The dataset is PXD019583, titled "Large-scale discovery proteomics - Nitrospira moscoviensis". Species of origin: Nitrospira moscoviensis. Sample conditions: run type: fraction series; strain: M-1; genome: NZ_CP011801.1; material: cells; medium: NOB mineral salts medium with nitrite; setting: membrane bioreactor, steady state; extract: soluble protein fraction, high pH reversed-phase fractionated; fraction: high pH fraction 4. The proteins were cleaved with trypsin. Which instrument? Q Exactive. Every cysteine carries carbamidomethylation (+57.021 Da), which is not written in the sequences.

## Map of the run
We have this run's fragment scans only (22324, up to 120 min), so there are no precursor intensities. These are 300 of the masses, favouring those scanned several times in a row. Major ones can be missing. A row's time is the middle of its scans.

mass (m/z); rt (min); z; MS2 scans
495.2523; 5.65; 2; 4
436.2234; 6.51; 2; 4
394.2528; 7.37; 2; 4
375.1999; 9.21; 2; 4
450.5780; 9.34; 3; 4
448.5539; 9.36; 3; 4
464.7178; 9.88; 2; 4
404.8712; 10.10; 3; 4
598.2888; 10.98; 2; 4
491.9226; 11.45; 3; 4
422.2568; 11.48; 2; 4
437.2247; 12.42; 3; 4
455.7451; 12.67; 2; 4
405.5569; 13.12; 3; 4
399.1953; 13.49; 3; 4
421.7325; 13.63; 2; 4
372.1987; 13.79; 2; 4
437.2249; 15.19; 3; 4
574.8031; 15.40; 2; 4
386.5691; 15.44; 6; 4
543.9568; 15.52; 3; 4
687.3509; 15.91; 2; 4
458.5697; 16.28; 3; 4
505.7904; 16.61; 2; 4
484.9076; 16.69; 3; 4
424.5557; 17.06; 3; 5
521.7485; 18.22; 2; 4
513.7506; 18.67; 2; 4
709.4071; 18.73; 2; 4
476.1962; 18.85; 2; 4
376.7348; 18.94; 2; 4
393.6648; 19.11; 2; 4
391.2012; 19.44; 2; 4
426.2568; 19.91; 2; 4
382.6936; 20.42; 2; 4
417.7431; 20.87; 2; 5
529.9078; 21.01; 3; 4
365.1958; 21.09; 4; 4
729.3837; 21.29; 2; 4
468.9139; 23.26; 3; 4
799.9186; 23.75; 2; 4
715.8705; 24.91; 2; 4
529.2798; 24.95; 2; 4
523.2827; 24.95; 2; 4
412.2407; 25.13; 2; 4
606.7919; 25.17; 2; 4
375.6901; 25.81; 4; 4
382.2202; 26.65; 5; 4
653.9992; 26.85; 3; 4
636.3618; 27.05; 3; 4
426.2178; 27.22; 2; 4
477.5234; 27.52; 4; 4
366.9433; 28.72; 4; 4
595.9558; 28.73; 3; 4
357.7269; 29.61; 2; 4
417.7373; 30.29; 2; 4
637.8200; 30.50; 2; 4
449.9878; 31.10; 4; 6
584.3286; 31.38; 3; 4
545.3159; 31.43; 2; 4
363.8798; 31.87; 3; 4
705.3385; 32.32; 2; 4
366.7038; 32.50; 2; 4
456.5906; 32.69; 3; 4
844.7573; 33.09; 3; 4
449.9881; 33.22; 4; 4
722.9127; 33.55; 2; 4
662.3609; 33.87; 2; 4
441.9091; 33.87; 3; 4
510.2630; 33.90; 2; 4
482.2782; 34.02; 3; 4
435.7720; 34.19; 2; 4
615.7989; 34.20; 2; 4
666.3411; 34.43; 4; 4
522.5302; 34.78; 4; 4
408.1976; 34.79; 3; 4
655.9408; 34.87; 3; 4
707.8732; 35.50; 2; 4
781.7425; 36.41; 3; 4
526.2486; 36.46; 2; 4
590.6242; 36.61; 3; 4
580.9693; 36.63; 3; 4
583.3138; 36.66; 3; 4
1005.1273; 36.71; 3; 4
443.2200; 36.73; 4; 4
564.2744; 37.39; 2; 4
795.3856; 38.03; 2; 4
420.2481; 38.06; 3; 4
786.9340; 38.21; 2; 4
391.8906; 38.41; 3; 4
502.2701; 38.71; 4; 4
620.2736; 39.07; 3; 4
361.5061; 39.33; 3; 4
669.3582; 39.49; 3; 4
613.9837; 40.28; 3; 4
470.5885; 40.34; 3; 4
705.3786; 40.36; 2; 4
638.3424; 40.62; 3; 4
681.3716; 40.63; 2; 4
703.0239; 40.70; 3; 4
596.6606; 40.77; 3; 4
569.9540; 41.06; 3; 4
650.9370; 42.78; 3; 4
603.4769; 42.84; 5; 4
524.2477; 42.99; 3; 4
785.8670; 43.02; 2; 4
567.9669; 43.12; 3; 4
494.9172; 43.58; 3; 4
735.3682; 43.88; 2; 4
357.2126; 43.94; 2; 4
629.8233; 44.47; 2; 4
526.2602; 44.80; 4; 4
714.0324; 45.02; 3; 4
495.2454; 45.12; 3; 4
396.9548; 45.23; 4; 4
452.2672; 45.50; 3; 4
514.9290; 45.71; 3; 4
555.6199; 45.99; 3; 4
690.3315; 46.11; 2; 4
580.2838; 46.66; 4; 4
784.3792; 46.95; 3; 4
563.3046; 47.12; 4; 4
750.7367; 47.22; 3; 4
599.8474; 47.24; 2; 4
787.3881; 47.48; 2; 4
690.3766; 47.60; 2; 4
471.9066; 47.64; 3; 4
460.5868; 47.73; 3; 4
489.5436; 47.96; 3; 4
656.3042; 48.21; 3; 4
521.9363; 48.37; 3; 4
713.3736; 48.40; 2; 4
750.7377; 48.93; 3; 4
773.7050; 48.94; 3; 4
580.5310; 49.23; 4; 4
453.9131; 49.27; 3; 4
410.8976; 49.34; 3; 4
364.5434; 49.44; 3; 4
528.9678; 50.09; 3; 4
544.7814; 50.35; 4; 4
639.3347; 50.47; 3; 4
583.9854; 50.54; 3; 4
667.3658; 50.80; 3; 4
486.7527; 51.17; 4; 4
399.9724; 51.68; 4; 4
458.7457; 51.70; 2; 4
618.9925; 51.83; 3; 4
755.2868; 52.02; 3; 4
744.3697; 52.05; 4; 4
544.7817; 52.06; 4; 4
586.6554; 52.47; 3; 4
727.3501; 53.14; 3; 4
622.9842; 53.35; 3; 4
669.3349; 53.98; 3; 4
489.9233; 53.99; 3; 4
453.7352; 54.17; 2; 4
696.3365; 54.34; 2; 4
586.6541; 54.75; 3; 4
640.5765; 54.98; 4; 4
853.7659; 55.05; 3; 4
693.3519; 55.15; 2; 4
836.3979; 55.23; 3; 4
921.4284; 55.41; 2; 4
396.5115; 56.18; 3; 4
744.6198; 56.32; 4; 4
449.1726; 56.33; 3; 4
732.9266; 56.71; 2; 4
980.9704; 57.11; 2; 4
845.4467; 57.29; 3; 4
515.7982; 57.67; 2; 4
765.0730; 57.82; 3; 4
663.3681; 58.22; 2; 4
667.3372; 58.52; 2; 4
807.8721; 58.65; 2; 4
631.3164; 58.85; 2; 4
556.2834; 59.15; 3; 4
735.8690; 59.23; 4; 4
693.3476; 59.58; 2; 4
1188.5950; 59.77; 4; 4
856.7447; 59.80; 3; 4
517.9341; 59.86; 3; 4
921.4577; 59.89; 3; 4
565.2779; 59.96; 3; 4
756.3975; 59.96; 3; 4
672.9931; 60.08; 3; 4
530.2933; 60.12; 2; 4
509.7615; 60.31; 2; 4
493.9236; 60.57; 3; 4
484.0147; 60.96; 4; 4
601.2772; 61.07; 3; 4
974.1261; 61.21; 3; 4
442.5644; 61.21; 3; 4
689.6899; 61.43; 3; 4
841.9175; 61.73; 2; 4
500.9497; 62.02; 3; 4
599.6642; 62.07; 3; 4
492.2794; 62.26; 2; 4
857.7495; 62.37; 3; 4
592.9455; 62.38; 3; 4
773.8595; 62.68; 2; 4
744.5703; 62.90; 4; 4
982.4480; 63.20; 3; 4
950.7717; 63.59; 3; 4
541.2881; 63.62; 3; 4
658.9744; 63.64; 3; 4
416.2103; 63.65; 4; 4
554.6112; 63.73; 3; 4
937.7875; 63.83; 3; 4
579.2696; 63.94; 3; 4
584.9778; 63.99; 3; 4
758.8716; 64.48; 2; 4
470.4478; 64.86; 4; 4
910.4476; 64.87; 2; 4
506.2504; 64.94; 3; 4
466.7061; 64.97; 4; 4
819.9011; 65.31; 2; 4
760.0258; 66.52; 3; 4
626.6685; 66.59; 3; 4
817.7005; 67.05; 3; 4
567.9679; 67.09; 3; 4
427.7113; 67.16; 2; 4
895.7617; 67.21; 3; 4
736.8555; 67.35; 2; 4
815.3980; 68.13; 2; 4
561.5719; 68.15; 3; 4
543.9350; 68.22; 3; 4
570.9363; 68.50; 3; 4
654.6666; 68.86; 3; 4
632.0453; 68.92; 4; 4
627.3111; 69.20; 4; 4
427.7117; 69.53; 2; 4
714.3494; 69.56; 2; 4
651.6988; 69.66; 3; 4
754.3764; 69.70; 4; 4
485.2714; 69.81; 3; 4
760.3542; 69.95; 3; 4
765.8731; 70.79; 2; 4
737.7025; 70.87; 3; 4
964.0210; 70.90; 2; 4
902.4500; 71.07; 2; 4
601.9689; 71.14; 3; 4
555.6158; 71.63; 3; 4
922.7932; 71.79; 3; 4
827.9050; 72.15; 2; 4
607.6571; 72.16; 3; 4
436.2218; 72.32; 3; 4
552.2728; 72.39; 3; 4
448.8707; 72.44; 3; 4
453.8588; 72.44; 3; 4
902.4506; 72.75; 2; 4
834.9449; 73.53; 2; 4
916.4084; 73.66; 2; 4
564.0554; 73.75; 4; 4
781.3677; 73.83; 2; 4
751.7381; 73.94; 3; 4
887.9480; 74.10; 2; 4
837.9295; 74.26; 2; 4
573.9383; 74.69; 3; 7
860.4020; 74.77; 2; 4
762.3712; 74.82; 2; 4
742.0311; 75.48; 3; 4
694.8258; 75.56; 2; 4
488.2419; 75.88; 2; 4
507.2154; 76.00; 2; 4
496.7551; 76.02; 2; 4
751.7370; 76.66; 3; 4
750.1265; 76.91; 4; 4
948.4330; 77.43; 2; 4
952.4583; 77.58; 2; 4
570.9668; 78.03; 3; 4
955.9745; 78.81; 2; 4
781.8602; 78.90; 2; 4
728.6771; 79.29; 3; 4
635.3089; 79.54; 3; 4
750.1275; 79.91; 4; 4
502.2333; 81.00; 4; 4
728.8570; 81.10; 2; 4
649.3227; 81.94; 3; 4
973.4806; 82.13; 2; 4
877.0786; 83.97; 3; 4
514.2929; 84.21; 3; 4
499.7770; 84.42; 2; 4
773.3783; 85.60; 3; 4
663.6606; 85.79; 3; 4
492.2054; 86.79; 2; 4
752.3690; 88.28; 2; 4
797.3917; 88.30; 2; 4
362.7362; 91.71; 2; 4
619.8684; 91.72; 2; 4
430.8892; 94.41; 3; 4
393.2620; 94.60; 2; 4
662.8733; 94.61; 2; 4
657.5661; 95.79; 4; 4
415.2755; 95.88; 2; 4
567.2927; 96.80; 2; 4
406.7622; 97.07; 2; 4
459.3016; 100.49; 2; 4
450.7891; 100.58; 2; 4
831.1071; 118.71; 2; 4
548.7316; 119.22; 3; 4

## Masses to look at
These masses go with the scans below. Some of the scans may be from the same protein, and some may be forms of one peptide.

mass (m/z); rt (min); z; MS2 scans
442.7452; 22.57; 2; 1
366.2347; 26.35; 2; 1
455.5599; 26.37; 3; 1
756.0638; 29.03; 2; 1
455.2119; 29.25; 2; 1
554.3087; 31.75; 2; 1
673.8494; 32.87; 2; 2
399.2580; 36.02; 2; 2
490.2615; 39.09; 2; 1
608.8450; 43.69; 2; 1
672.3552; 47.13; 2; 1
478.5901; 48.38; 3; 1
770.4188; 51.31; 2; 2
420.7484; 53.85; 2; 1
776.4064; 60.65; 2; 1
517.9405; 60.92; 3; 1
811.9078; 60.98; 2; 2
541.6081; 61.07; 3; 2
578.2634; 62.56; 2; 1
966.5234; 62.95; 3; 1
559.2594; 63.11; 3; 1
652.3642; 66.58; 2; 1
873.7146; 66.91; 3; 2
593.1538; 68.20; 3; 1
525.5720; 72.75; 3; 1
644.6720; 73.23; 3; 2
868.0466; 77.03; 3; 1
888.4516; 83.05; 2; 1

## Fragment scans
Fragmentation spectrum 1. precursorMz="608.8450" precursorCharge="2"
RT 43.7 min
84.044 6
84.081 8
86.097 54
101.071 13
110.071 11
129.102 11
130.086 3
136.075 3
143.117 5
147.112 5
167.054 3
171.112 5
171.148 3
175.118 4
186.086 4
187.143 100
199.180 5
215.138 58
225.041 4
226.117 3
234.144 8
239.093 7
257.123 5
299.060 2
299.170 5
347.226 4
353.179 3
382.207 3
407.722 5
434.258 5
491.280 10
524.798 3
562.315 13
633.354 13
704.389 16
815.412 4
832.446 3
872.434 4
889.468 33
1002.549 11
Putative peptide: TLIGQAAAGSLSK
Chance of being right: 99%
Fragment assignments:
84.044,immonium Q-NH3
84.081,immonium K-NH3
86.097,immonium L/I
101.071,immonium Q
129.102,y1-H2O
130.086,y1-NH3
143.117,internal-IG-CO
147.112,y1
171.112,internal-IG
186.086,internal-GQ
187.143,a2
215.138,b2
234.144,y2
257.123,internal-GQA
299.170,internal-IGQ
347.226,y3
407.722,y9-H2O(2+)
434.258,y4
491.280,y5
562.315,y6
633.354,y7
704.389,y8
832.446,y9
872.434,y10-NH3
889.468,y10
1002.549,y11

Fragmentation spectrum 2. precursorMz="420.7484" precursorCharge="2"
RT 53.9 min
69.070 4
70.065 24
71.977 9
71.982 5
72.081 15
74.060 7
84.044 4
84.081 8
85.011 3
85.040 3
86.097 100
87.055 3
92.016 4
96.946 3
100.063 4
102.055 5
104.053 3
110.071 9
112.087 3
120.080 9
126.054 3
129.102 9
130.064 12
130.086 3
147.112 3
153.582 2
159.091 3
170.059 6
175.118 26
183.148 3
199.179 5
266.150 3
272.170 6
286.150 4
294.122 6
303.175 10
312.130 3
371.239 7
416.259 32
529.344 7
Putative peptide: (pyro)-QSLILQR
Chance of being right: 95%
Fragment assignments:
84.044,a1
86.097,immonium L/I
112.087,immonium R-NH3
175.118,y1
286.150,y2-NH3
303.175,y2
416.259,y3
529.344,y4

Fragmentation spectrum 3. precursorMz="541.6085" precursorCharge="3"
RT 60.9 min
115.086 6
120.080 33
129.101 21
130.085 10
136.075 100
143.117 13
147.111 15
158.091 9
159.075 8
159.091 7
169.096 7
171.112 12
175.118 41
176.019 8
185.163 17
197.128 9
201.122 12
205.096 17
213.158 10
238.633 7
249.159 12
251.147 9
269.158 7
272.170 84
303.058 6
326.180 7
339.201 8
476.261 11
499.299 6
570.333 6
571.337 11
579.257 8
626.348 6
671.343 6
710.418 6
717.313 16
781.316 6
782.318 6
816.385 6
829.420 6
Putative peptide: IVVGGAEYYANVDPR
Chance of being right: 90%
Fragment assignments:
136.075,immonium Y
158.091,y1-NH3
175.118,y1
185.163,a2
213.158,b2
272.170,y2
626.348,b7
671.343,y6

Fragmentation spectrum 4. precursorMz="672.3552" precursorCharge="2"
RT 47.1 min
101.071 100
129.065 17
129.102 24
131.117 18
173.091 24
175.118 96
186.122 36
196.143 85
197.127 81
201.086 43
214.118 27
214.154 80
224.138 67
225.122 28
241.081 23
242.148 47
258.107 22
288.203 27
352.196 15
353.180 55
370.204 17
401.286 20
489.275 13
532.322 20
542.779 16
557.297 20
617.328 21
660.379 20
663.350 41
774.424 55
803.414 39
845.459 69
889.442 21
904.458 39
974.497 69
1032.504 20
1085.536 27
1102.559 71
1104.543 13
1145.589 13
Putative peptide: QLQEANQMLLR
Chance of being right: 99%
Fragment assignments:
101.071,a1
173.091,internal-EA-CO
175.118,y1
201.086,internal-EA
214.154,a2
224.138,b2-H2O
225.122,b2-NH3
242.148,b2
258.107,internal-QE
288.203,y2
352.196,b3-H2O
353.180,b3-NH3
370.204,b3
401.286,y3
532.322,y4
542.779,y9-H2O(2+)
660.379,y5
663.350,prec-H2O(2+)
774.424,y6
845.459,y7
974.497,y8
1085.536,y9-NH3
1102.559,y9

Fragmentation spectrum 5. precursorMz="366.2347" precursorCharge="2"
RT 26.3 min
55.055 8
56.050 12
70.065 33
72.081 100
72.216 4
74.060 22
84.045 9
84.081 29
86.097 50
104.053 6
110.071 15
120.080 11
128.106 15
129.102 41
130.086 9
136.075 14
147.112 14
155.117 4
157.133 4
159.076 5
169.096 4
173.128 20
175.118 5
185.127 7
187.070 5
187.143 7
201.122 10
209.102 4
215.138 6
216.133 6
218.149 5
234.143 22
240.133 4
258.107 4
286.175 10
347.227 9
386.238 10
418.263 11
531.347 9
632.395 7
Putative peptide: VTLALSK
Chance of being right: 99%
Fragment assignments:
72.081,immonium V
74.060,immonium T
84.081,immonium K-NH3
86.097,immonium L/I
129.102,y1-H2O
130.086,y1-NH3
147.112,y1
157.133,internal-LA-CO
173.128,a2
185.127,internal-LA
187.143,internal-TL-CO
201.122,b2
215.138,internal-TL
216.133,y2-H2O
234.143,y2
286.175,internal-TLA
347.227,y3
418.263,y4
531.347,y5
632.395,y6

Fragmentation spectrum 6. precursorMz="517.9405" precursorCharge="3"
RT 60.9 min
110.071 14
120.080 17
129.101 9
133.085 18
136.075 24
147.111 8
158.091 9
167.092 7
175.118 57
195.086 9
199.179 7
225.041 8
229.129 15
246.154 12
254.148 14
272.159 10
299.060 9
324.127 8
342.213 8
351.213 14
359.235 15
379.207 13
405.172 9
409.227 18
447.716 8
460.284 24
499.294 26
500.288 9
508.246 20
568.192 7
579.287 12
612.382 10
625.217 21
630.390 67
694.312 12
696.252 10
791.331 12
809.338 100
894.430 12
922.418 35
Putative peptide: LAGHEADDIIGTLAR
Chance of being right: 99%
Fragment assignments:
110.071,immonium H
158.091,y1-NH3
167.092,internal-GH-CO
175.118,y1
195.086,internal-GH
229.129,y2-NH3
246.154,y2
254.148,internal-IGT-H2O
272.159,internal-IGT
324.127,internal-GHE
342.213,y3-NH3
351.213,a4
359.235,y3
379.207,b4
405.172,b8(2+)
460.284,y4
499.294,y5-H2O
508.246,b5
579.287,b6
612.382,y6-H2O
630.390,y6
694.312,b7
791.331,b8-H2O
809.338,b8
894.430,a9
922.418,b9

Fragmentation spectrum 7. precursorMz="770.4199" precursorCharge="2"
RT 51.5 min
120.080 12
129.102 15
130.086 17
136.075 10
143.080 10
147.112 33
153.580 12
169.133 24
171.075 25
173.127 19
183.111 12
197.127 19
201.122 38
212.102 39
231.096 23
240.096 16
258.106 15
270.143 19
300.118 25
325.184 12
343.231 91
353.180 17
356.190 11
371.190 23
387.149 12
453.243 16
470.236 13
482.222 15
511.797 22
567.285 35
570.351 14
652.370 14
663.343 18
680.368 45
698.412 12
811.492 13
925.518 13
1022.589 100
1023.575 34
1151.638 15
Putative peptide: LSSTEPNLQNIPVK
Chance of being right: 99%
Fragment assignments:
129.102,y1-H2O
130.086,y1-NH3
147.112,y1
169.133,internal-PV-CO
173.127,a2
183.111,b2-H2O
197.127,internal-PV
201.122,b2
212.102,internal-PN
231.096,internal-TE
270.143,b3-H2O
325.184,internal-PNL
343.231,y3
356.190,internal-NLQ
371.190,b4-H2O
453.243,internal-PNLQ
511.797,y9(2+)
567.285,internal-PNLQN
570.351,y5
680.368,internal-PNLQNI
698.412,y6
811.492,y7
1022.589,y9
1151.638,y10

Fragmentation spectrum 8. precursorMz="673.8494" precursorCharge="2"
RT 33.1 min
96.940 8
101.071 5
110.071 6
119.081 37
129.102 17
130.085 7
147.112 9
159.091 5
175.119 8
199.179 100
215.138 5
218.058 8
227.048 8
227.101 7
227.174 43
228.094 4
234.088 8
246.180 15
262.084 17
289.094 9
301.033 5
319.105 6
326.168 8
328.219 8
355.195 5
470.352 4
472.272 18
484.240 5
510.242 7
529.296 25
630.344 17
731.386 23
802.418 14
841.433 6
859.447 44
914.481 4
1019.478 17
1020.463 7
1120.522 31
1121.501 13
Putative peptide: LITCGATTGPEVK
Chance of being right: 99%
Fragment assignments:
129.102,y1-H2O
130.085,y1-NH3
147.112,y1
199.179,a2
215.138,internal-IT
218.058,internal-CG
227.101,internal-PE
227.174,b2
234.088,internal-TC-CO
246.180,y2
262.084,internal-TC
289.094,internal-CGA
319.105,internal-TCG
326.168,internal-PEV
328.219,b3
472.272,y4
510.242,y10(2+)
529.296,y5
630.344,y6
731.386,y7
802.418,y8
841.433,y9-H2O
859.447,y9
1019.478,y10
1120.522,y11

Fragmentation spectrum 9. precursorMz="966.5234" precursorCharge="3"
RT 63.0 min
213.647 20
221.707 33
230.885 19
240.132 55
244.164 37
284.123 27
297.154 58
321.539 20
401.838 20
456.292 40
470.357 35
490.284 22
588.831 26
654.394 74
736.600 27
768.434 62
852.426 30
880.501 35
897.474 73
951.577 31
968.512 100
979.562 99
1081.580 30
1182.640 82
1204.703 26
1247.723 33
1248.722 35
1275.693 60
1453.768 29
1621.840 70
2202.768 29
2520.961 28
Putative peptide: unknown

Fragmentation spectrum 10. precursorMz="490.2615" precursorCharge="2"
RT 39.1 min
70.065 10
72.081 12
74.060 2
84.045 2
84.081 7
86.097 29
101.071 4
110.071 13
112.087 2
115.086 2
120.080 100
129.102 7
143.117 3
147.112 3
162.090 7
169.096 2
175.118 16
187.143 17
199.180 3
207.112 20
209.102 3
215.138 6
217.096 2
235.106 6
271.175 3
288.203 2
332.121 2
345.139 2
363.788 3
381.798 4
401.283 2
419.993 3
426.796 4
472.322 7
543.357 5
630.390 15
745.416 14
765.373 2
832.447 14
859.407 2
Putative peptide: FSDSAALIR
Chance of being right: 99%
Fragment assignments:
86.097,immonium L/I
112.087,immonium R-NH3
120.080,immonium F
175.118,y1
207.112,a2
217.096,b2-H2O
235.106,b2
271.175,y2-NH3
288.203,y2
332.121,b3-H2O
345.139,internal-DSAA
401.283,y3
472.322,y4
543.357,y5
630.390,y6
745.416,y7
832.447,y8

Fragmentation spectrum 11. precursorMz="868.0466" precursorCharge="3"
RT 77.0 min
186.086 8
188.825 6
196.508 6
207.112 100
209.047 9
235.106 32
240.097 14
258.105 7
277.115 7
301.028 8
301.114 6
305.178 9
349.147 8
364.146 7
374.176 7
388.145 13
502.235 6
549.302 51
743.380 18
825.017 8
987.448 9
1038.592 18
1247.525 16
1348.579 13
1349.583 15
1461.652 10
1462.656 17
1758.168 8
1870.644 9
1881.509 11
Putative peptide: SFEQSDGQYVLTMEEDGHPFGTK
Chance of being right: 90%
Fragment assignments:
186.086,internal-GQ
207.112,a2
235.106,b2
240.097,internal-EQ-H2O
258.105,internal-EQ
277.115,internal-FE
301.114,internal-DGQ
305.178,y3
349.147,internal-GQY
364.146,b3
388.145,internal-QSDG
549.302,y5
743.380,y7
987.448,y9
1247.525,y11
1348.579,y12
1349.583,y12 13C
1461.652,y13
1462.656,y13 13C

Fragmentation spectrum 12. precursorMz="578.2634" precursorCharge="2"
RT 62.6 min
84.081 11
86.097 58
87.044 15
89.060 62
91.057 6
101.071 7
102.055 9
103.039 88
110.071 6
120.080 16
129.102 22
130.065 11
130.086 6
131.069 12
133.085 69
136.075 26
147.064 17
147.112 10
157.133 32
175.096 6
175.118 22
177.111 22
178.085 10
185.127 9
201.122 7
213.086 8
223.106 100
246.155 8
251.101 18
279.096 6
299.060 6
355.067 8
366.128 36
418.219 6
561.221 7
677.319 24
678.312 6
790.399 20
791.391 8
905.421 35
Putative peptide: SYDLVCGWR
Chance of being right: 99%
Fragment assignments:
86.097,immonium L/I
136.075,immonium Y
175.118,y1
223.106,a2
251.101,b2
279.096,internal-YD
366.128,b3
418.219,y3
561.221,y4-NH3
677.319,y5
790.399,y6
905.421,y7

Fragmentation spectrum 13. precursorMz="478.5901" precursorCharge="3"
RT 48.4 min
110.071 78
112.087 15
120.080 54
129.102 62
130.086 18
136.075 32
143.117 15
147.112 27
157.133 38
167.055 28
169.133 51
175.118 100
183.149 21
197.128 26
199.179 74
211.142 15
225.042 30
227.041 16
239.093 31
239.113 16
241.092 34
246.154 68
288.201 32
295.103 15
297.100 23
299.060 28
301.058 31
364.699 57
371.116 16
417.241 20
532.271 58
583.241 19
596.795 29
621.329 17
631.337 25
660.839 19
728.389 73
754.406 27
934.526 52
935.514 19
Putative peptide: IKYTDEPLGEIR
Chance of being right: 99%
Fragment assignments:
112.087,immonium R-NH3
136.075,immonium Y
175.118,y1
288.201,y2
417.241,y3
596.795,y10(2+)
621.329,b5
660.839,y11(2+)

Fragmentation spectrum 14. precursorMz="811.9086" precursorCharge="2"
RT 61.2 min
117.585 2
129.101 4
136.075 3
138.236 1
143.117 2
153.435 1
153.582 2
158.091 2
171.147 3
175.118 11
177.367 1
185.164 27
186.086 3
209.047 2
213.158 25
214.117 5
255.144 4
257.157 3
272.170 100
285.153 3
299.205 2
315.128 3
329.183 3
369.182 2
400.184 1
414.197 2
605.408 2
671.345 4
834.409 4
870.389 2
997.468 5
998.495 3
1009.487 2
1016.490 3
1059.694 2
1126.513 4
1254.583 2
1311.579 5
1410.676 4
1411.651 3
Same neutral mass as scan 3, at another charge and at about the same time. The peaks in common include that scan's b2, y1, y2 and y6.
Putative peptide: IVVGGAEYYANVDPR
Chance of being right: 99%
Fragment assignments:
136.075,immonium Y
158.091,y1-NH3
175.118,y1
185.164,a2
186.086,internal-AN
213.158,b2
214.117,internal-NV
255.144,y2-NH3
272.170,y2
285.153,internal-ANV
315.128,internal-GGAE
369.182,y3-H2O
400.184,internal-ANVD
671.345,y6
834.409,y7
997.468,y8
1126.513,y9
1254.583,y11
1311.579,y12
1410.676,y13

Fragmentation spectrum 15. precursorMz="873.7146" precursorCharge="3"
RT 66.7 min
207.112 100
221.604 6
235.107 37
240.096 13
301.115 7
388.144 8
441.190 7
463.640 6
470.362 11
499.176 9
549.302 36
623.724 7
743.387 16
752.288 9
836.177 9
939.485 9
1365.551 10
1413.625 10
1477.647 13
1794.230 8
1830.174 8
Putative peptide: SFEQSDGQYVLTM(ox)EEDGHPFGTK as its M+1 isotope
Chance of being right: 60%
Other contenders: something else (confidence 40%)
Fragment assignments:
207.112,a2
235.107,b2
301.115,internal-DGQ
388.144,internal-QSDG
549.302,y5
743.387,y7
1477.647,y13

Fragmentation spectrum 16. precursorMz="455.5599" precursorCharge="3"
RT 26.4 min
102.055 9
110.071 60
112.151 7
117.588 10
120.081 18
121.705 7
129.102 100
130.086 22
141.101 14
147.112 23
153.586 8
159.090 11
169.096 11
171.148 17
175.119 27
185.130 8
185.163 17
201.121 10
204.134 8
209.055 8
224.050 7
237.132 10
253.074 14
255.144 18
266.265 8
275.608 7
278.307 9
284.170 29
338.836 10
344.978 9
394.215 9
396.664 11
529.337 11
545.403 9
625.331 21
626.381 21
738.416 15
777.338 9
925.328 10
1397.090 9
Putative peptide: no peptide assigned

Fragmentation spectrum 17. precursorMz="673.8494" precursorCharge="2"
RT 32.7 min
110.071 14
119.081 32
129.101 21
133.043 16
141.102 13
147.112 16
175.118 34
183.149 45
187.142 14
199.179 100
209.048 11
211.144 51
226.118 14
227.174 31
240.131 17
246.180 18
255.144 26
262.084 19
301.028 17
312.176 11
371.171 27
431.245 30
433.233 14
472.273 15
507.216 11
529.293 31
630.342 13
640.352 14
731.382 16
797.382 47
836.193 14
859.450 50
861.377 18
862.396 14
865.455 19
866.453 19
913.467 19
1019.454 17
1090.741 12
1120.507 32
The same precursor as scan 8 and at about the same time. The peaks in common include that scan's b2, y1, y2, y4, y5, y6, y7 and y9.
Putative peptide: LITCGATTGPEVK
Chance of being right: 99%
Fragment assignments:
129.101,y1-H2O
133.043,immonium C(cam)
147.112,y1
199.179,a2
227.174,b2
246.180,y2
472.273,y4
529.293,y5
630.342,y6
731.382,y7
859.450,y9

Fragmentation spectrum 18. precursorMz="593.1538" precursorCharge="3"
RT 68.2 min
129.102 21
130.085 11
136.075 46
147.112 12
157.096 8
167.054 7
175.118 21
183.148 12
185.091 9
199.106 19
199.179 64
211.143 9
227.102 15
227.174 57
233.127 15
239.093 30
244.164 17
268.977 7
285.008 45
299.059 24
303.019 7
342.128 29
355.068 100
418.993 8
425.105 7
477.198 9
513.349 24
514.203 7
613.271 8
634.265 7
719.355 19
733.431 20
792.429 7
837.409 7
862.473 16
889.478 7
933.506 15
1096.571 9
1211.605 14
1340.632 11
Putative peptide: none found
Some peaks fit a peptide that may have been co-isolated: ILLPEDYAEGYPLRK, 3+, precursor 592.98. Ions: y1 147.112, b2 227.174, y4 513.349, y6 733.431, y7 862.473, y9 1096.571, y10 1211.605

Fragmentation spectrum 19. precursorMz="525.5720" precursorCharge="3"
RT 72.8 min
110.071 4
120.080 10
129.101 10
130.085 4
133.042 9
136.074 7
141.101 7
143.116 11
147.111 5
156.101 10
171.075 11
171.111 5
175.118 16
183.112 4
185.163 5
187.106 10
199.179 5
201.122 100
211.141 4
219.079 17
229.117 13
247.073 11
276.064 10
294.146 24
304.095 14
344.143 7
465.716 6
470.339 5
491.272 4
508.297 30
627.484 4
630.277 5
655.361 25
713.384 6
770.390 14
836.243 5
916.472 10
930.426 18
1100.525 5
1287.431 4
Putative peptide: DIDMGLCDFPHVR
Chance of being right: 99%
Fragment assignments:
110.071,immonium H
120.080,immonium F
133.042,immonium C(cam)
143.116,internal-GL-CO
171.111,internal-GL
175.118,y1
201.122,a2
219.079,internal-DM-CO
229.117,b2
247.073,internal-DM
276.064,internal-CD
304.095,internal-DMG
344.143,b3
465.716,y7(2+)
491.272,y4-NH3
508.297,y4
655.361,y5
770.390,y6
930.426,y7
1100.525,y9

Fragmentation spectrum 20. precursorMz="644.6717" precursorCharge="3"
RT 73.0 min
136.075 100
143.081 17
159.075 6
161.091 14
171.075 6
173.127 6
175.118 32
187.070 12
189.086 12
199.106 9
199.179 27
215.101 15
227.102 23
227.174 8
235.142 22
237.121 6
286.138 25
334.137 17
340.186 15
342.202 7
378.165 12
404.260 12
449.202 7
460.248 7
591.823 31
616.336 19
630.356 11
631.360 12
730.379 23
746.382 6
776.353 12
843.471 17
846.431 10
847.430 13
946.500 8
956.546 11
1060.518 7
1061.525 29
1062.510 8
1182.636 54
Putative peptide: STYVDALPELINPDTKR
Chance of being right: 99%
Fragment assignments:
136.075,immonium Y
159.075,internal-DA-CO
161.091,a2
171.075,b2-H2O
175.118,y1
187.070,internal-DA
189.086,b2
199.106,internal-PE-CO
215.101,internal-VD
227.102,internal-PE
286.138,internal-VDA
334.137,b3-H2O
340.186,internal-LPE
378.165,internal-YVD
404.260,y3
449.202,internal-YVDA
591.823,y10(2+)
616.336,y5
730.379,y6
843.471,y7
956.546,y8
1182.636,y10
Further peaks fit a co-eluting peptide: ILDVTDGLGLDR, 2+, precursor 643.85. Ions: b2 227.174, b3 342.202, y4 460.248, y6 630.356, y8 846.431, y10 1060.518

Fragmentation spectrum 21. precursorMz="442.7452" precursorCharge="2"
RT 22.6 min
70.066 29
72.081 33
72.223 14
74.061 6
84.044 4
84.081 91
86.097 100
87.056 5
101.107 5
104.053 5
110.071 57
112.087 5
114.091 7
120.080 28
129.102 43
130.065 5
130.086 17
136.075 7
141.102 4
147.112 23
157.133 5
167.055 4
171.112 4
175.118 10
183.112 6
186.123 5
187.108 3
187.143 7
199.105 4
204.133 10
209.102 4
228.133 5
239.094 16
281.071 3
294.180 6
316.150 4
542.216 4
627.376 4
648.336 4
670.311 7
Putative peptide: KSVEFFK
Chance of being right: 80%
Other contenders: something else (confidence 20%)
Fragment assignments:
72.081,immonium V
84.044,immonium E-H2O
84.081,immonium K-NH3
101.107,a1
120.080,immonium F
129.102,y1-H2O
130.086,y1-NH3
147.112,y1
199.105,b2-NH3
294.180,y2

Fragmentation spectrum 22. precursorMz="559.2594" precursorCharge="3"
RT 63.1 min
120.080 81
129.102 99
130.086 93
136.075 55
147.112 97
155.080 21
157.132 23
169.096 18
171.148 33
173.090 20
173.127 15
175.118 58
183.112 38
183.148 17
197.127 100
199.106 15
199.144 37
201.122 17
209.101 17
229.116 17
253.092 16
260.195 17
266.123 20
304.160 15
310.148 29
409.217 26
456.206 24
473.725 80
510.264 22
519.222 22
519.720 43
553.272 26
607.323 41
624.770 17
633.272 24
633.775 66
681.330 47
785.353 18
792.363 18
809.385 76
Putative peptide: no confident match

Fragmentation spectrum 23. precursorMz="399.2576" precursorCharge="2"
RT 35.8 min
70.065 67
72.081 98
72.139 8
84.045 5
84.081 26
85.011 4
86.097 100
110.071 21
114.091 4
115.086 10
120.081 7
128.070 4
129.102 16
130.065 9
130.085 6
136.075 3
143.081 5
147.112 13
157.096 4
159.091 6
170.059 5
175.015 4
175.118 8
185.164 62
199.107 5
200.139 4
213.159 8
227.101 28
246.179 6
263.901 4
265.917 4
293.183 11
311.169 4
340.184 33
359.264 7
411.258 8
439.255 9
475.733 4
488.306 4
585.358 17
Putative peptide: VIPELVK
Chance of being right: 85%
Other contenders: something else (confidence 15%)
Fragment assignments:
70.065,immonium P
72.081,immonium V
84.045,immonium E-H2O
84.081,immonium K-NH3
86.097,immonium L/I
129.102,y1-H2O
130.085,y1-NH3
147.112,y1
185.164,a2
199.107,internal-PE-CO
213.159,b2
227.101,internal-PE
246.179,y2
293.183,y5(2+)
340.184,internal-IPE
359.264,y3
411.258,a4
439.255,b4
488.306,y4
585.358,y5

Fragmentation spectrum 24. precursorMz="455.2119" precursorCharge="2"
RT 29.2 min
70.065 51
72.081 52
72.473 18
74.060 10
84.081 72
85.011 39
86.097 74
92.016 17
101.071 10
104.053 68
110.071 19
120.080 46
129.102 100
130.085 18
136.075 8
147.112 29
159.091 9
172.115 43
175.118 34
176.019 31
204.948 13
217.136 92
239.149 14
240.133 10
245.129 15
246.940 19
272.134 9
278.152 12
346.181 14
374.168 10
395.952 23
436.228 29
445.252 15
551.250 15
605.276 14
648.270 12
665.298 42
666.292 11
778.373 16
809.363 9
Putative peptide: MLNDFNR
Chance of being right: 99%
Fragment assignments:
86.097,immonium L/I
104.053,immonium M
120.080,immonium F
175.118,y1
217.136,a2
245.129,b2
272.134,y2-NH3
436.228,y3
551.250,y4
648.270,y5-NH3
665.298,y5
778.373,y6

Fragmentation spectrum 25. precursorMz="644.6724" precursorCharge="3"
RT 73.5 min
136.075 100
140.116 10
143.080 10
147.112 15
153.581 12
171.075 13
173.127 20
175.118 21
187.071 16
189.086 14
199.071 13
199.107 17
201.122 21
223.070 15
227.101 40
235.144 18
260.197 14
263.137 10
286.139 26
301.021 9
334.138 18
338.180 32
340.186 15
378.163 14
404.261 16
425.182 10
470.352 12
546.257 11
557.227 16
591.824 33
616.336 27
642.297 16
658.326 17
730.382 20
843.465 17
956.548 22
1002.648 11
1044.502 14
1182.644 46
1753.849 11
Same precursor as scan 20 and at about the same time. Shared peaks include scan 20's y1, y3, y5, y6, y7, y8, y10 and y10(2+).
Putative peptide: STYVDALPELINPDTKR
Chance of being right: 99%
Fragment assignments:
136.075,immonium Y
171.075,b2-H2O
175.118,y1
187.071,internal-DA
189.086,b2
199.107,internal-PE-CO
227.101,internal-PE
235.144,internal-YV-CO
263.137,internal-YV
286.139,internal-VDA
334.138,b3-H2O
340.186,internal-LPE
378.163,internal-YVD
404.261,y3
591.824,y10(2+)
616.336,y5
730.382,y6
843.465,y7
956.548,y8
1182.644,y10

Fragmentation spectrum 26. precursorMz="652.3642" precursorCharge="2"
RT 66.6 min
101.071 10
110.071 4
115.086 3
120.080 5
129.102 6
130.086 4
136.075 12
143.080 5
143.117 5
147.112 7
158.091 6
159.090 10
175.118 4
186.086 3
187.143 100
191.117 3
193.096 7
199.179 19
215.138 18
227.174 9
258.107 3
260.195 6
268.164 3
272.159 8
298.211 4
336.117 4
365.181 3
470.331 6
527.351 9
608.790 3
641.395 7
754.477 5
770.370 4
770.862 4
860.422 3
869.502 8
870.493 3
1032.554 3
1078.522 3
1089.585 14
Putative peptide: TLGYDLNGPILK
Chance of being right: 99%
Fragment assignments:
129.102,y1-H2O
130.086,y1-NH3
136.075,immonium Y
147.112,y1
187.143,a2
199.179,internal-IL-CO
215.138,b2
227.174,internal-IL
260.195,y2
268.164,internal-GPI
272.159,b3
336.117,internal-GYD
470.331,y4
527.351,y5
641.395,y6
754.477,y7
869.502,y8
1089.585,y10

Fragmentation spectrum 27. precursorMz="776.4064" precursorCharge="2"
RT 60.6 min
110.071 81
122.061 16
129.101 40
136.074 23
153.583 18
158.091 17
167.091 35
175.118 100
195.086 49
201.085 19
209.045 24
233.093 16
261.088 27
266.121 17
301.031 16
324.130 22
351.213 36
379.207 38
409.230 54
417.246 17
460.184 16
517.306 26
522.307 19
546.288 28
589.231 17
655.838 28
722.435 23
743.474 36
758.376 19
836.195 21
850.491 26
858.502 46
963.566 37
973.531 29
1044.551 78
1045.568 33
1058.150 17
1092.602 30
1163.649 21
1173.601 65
Putative peptide: LAGHEADDIIGTLAR
Chance of being right: 99%
Fragment assignments:
110.071,immonium H
158.091,y1-NH3
167.091,internal-GH-CO
175.118,y1
195.086,internal-GH
201.085,internal-EA
266.121,internal-AGH
324.130,internal-GHE
351.213,a4
379.207,b4
517.306,y5
655.838,y12(2+)
743.474,y7
858.502,y8
973.531,y9
1044.551,y10
1173.601,y11
Further peaks fit a co-eluting peptide: MEQAEIQSLLPHR, 2+, precursor 776.40. Ions: b2 261.088, y3 409.230, b4 460.184, y7 850.491, y8 963.566, y10 1163.649

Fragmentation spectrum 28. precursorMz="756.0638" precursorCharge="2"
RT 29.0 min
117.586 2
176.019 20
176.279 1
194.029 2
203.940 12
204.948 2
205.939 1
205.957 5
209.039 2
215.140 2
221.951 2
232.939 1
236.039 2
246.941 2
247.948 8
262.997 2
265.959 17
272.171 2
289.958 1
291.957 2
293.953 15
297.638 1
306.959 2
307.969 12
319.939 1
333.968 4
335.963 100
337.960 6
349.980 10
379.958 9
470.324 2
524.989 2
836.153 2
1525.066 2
Putative peptide: unknown

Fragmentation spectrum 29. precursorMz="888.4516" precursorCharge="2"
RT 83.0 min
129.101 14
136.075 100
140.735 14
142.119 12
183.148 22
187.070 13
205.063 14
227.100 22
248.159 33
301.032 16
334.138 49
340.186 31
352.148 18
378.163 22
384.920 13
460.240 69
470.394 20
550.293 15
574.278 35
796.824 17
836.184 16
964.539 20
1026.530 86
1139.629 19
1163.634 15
Compared with scan 20, the neutral mass is about 156.10 Da lighter. Shifted by that mass: that scan's y3 to 248.159 (y2 here), y5 to 460.240 (y4 here), y6 to 574.278 (y5 here), y10 to 1026.530 (y9 here).
Putative peptide: STYVDALPELINPDTK
Chance of being right: 90%
Fragment assignments:
129.101,y1-H2O
136.075,immonium Y
187.070,internal-DA
227.100,internal-PE
248.159,y2
334.138,b3-H2O
340.186,internal-LPE
352.148,b3
378.163,internal-YVD
460.240,y4
574.278,y5
1026.530,y9
1139.629,y10

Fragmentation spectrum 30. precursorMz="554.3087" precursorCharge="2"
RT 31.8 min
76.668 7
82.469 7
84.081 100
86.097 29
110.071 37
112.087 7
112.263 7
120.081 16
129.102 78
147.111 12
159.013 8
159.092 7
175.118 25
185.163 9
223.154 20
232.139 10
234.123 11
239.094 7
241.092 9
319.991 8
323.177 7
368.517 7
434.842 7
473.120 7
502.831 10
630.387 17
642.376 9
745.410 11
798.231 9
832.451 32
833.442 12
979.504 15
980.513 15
Relative to scan 10, this peptide measures about 128.09 Da heavier. The peaks in common include that scan's y1, y6, y7 and y8.
Putative peptide: KFSDSAALIR
Chance of being right: 99%
Fragment assignments:
84.081,immonium K-NH3
86.097,immonium L/I
112.087,immonium R-NH3
120.081,immonium F
175.118,y1
630.387,y6
745.410,y7
832.451,y8
979.504,y9
980.513,y9 13C

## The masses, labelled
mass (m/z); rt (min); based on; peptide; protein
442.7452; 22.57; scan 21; KSVEFFK (uncertain); CopG family transcriptional regulator (A0A0K2GH82), if the peptide is right
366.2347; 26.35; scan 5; VTLALSK; CopG family transcriptional regulator (A0A0K2GH82)
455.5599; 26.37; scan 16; no label; -
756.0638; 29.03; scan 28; no label; -
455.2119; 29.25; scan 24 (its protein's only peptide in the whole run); MLNDFNR; tatC (rests on one peptide)
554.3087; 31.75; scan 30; KFSDSAALIR; Antitoxin FitA-like ribbon-helix-helix domain-containing protein (A0A0K2GEA6)
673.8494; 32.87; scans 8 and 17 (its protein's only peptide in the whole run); LITCGATTGPEVK; Putative NAD-dependent alcohol dehydrogenase (A0A0K2GB28) (rests on one peptide)
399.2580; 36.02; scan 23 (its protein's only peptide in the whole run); VIPELVK; mobB (rests on one peptide)
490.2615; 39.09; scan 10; FSDSAALIR; Antitoxin FitA-like ribbon-helix-helix domain-containing protein (A0A0K2GEA6)
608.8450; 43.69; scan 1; TLIGQAAAGSLSK; Putative ATPase, AAA family (A0A0K2G8G9)
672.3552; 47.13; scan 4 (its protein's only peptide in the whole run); QLQEANQMLLR; diguanylate cyclase (A0A0K2G9L9) (rests on one peptide)
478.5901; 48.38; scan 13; IKYTDEPLGEIR; CopG family transcriptional regulator (A0A0K2GH82)
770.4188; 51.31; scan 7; LSSTEPNLQNIPVK; polA
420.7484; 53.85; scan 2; (pyro)-QSLILQR; Putative ATPase, AAA family (A0A0K2G8G9)
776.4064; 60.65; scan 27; LAGHEADDIIGTLAR; polA
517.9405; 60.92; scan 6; LAGHEADDIIGTLAR; polA
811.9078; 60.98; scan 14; IVVGGAEYYANVDPR; Putative ATPase, AAA family (A0A0K2G8G9)
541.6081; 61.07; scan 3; IVVGGAEYYANVDPR; Putative ATPase, AAA family (A0A0K2G8G9)
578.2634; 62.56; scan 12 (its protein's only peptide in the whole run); SYDLVCGWR; Glycosyl transferase, family 2 (A0A0K2GJK4) (rests on one peptide)
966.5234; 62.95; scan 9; no label; -
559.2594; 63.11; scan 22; no label; -
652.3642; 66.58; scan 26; TLGYDLNGPILK; Putative ATPase, AAA family (A0A0K2G8G9)
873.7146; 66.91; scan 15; SFEQSDGQYVLTM(ox)EEDGHPFGTK as its M+1 isotope (uncertain); DUF3386 family protein (A0A0K2GCX5), if the peptide is right
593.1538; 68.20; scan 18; no label; -
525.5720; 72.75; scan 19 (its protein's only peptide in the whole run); DIDMGLCDFPHVR; DUF2203 domain-containing protein (A0A0K2G8G6) (rests on one peptide)
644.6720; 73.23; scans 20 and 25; STYVDALPELINPDTKR; polA
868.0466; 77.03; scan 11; SFEQSDGQYVLTMEEDGHPFGTK; DUF3386 family protein (A0A0K2GCX5)
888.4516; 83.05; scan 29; STYVDALPELINPDTK; polA

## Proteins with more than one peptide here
- Scans 1, 2, 3, 14 and 26: 4 peptides of Putative ATPase, AAA family (NITMOv2_0800, A0A0K2G8G9). These scans cover residues 104-118, 141-152, 171-177 and 272-284 of its 582 residues.
- Scans 5 and 13: 2 peptides of CopG family transcriptional regulator (NITMOv2_3938, A0A0K2GH82). These scans cover residues 5-16 and 37-43 of its 93 residues. Scan 21 may belong here too.
- Scans 6, 7, 20, 25, 27 and 29: 4 peptides of DNA polymerase I (polA, A0A0K2GIU7). These scans cover residues 104-118, 584-600 and 615-628 of its 878 residues.
- Scans 10 and 30: 2 peptides of Antitoxin FitA-like ribbon-helix-helix domain-containing protein (NITMOv2_2790, A0A0K2GEA6). These scans cover residues 64-73 of its 78 residues.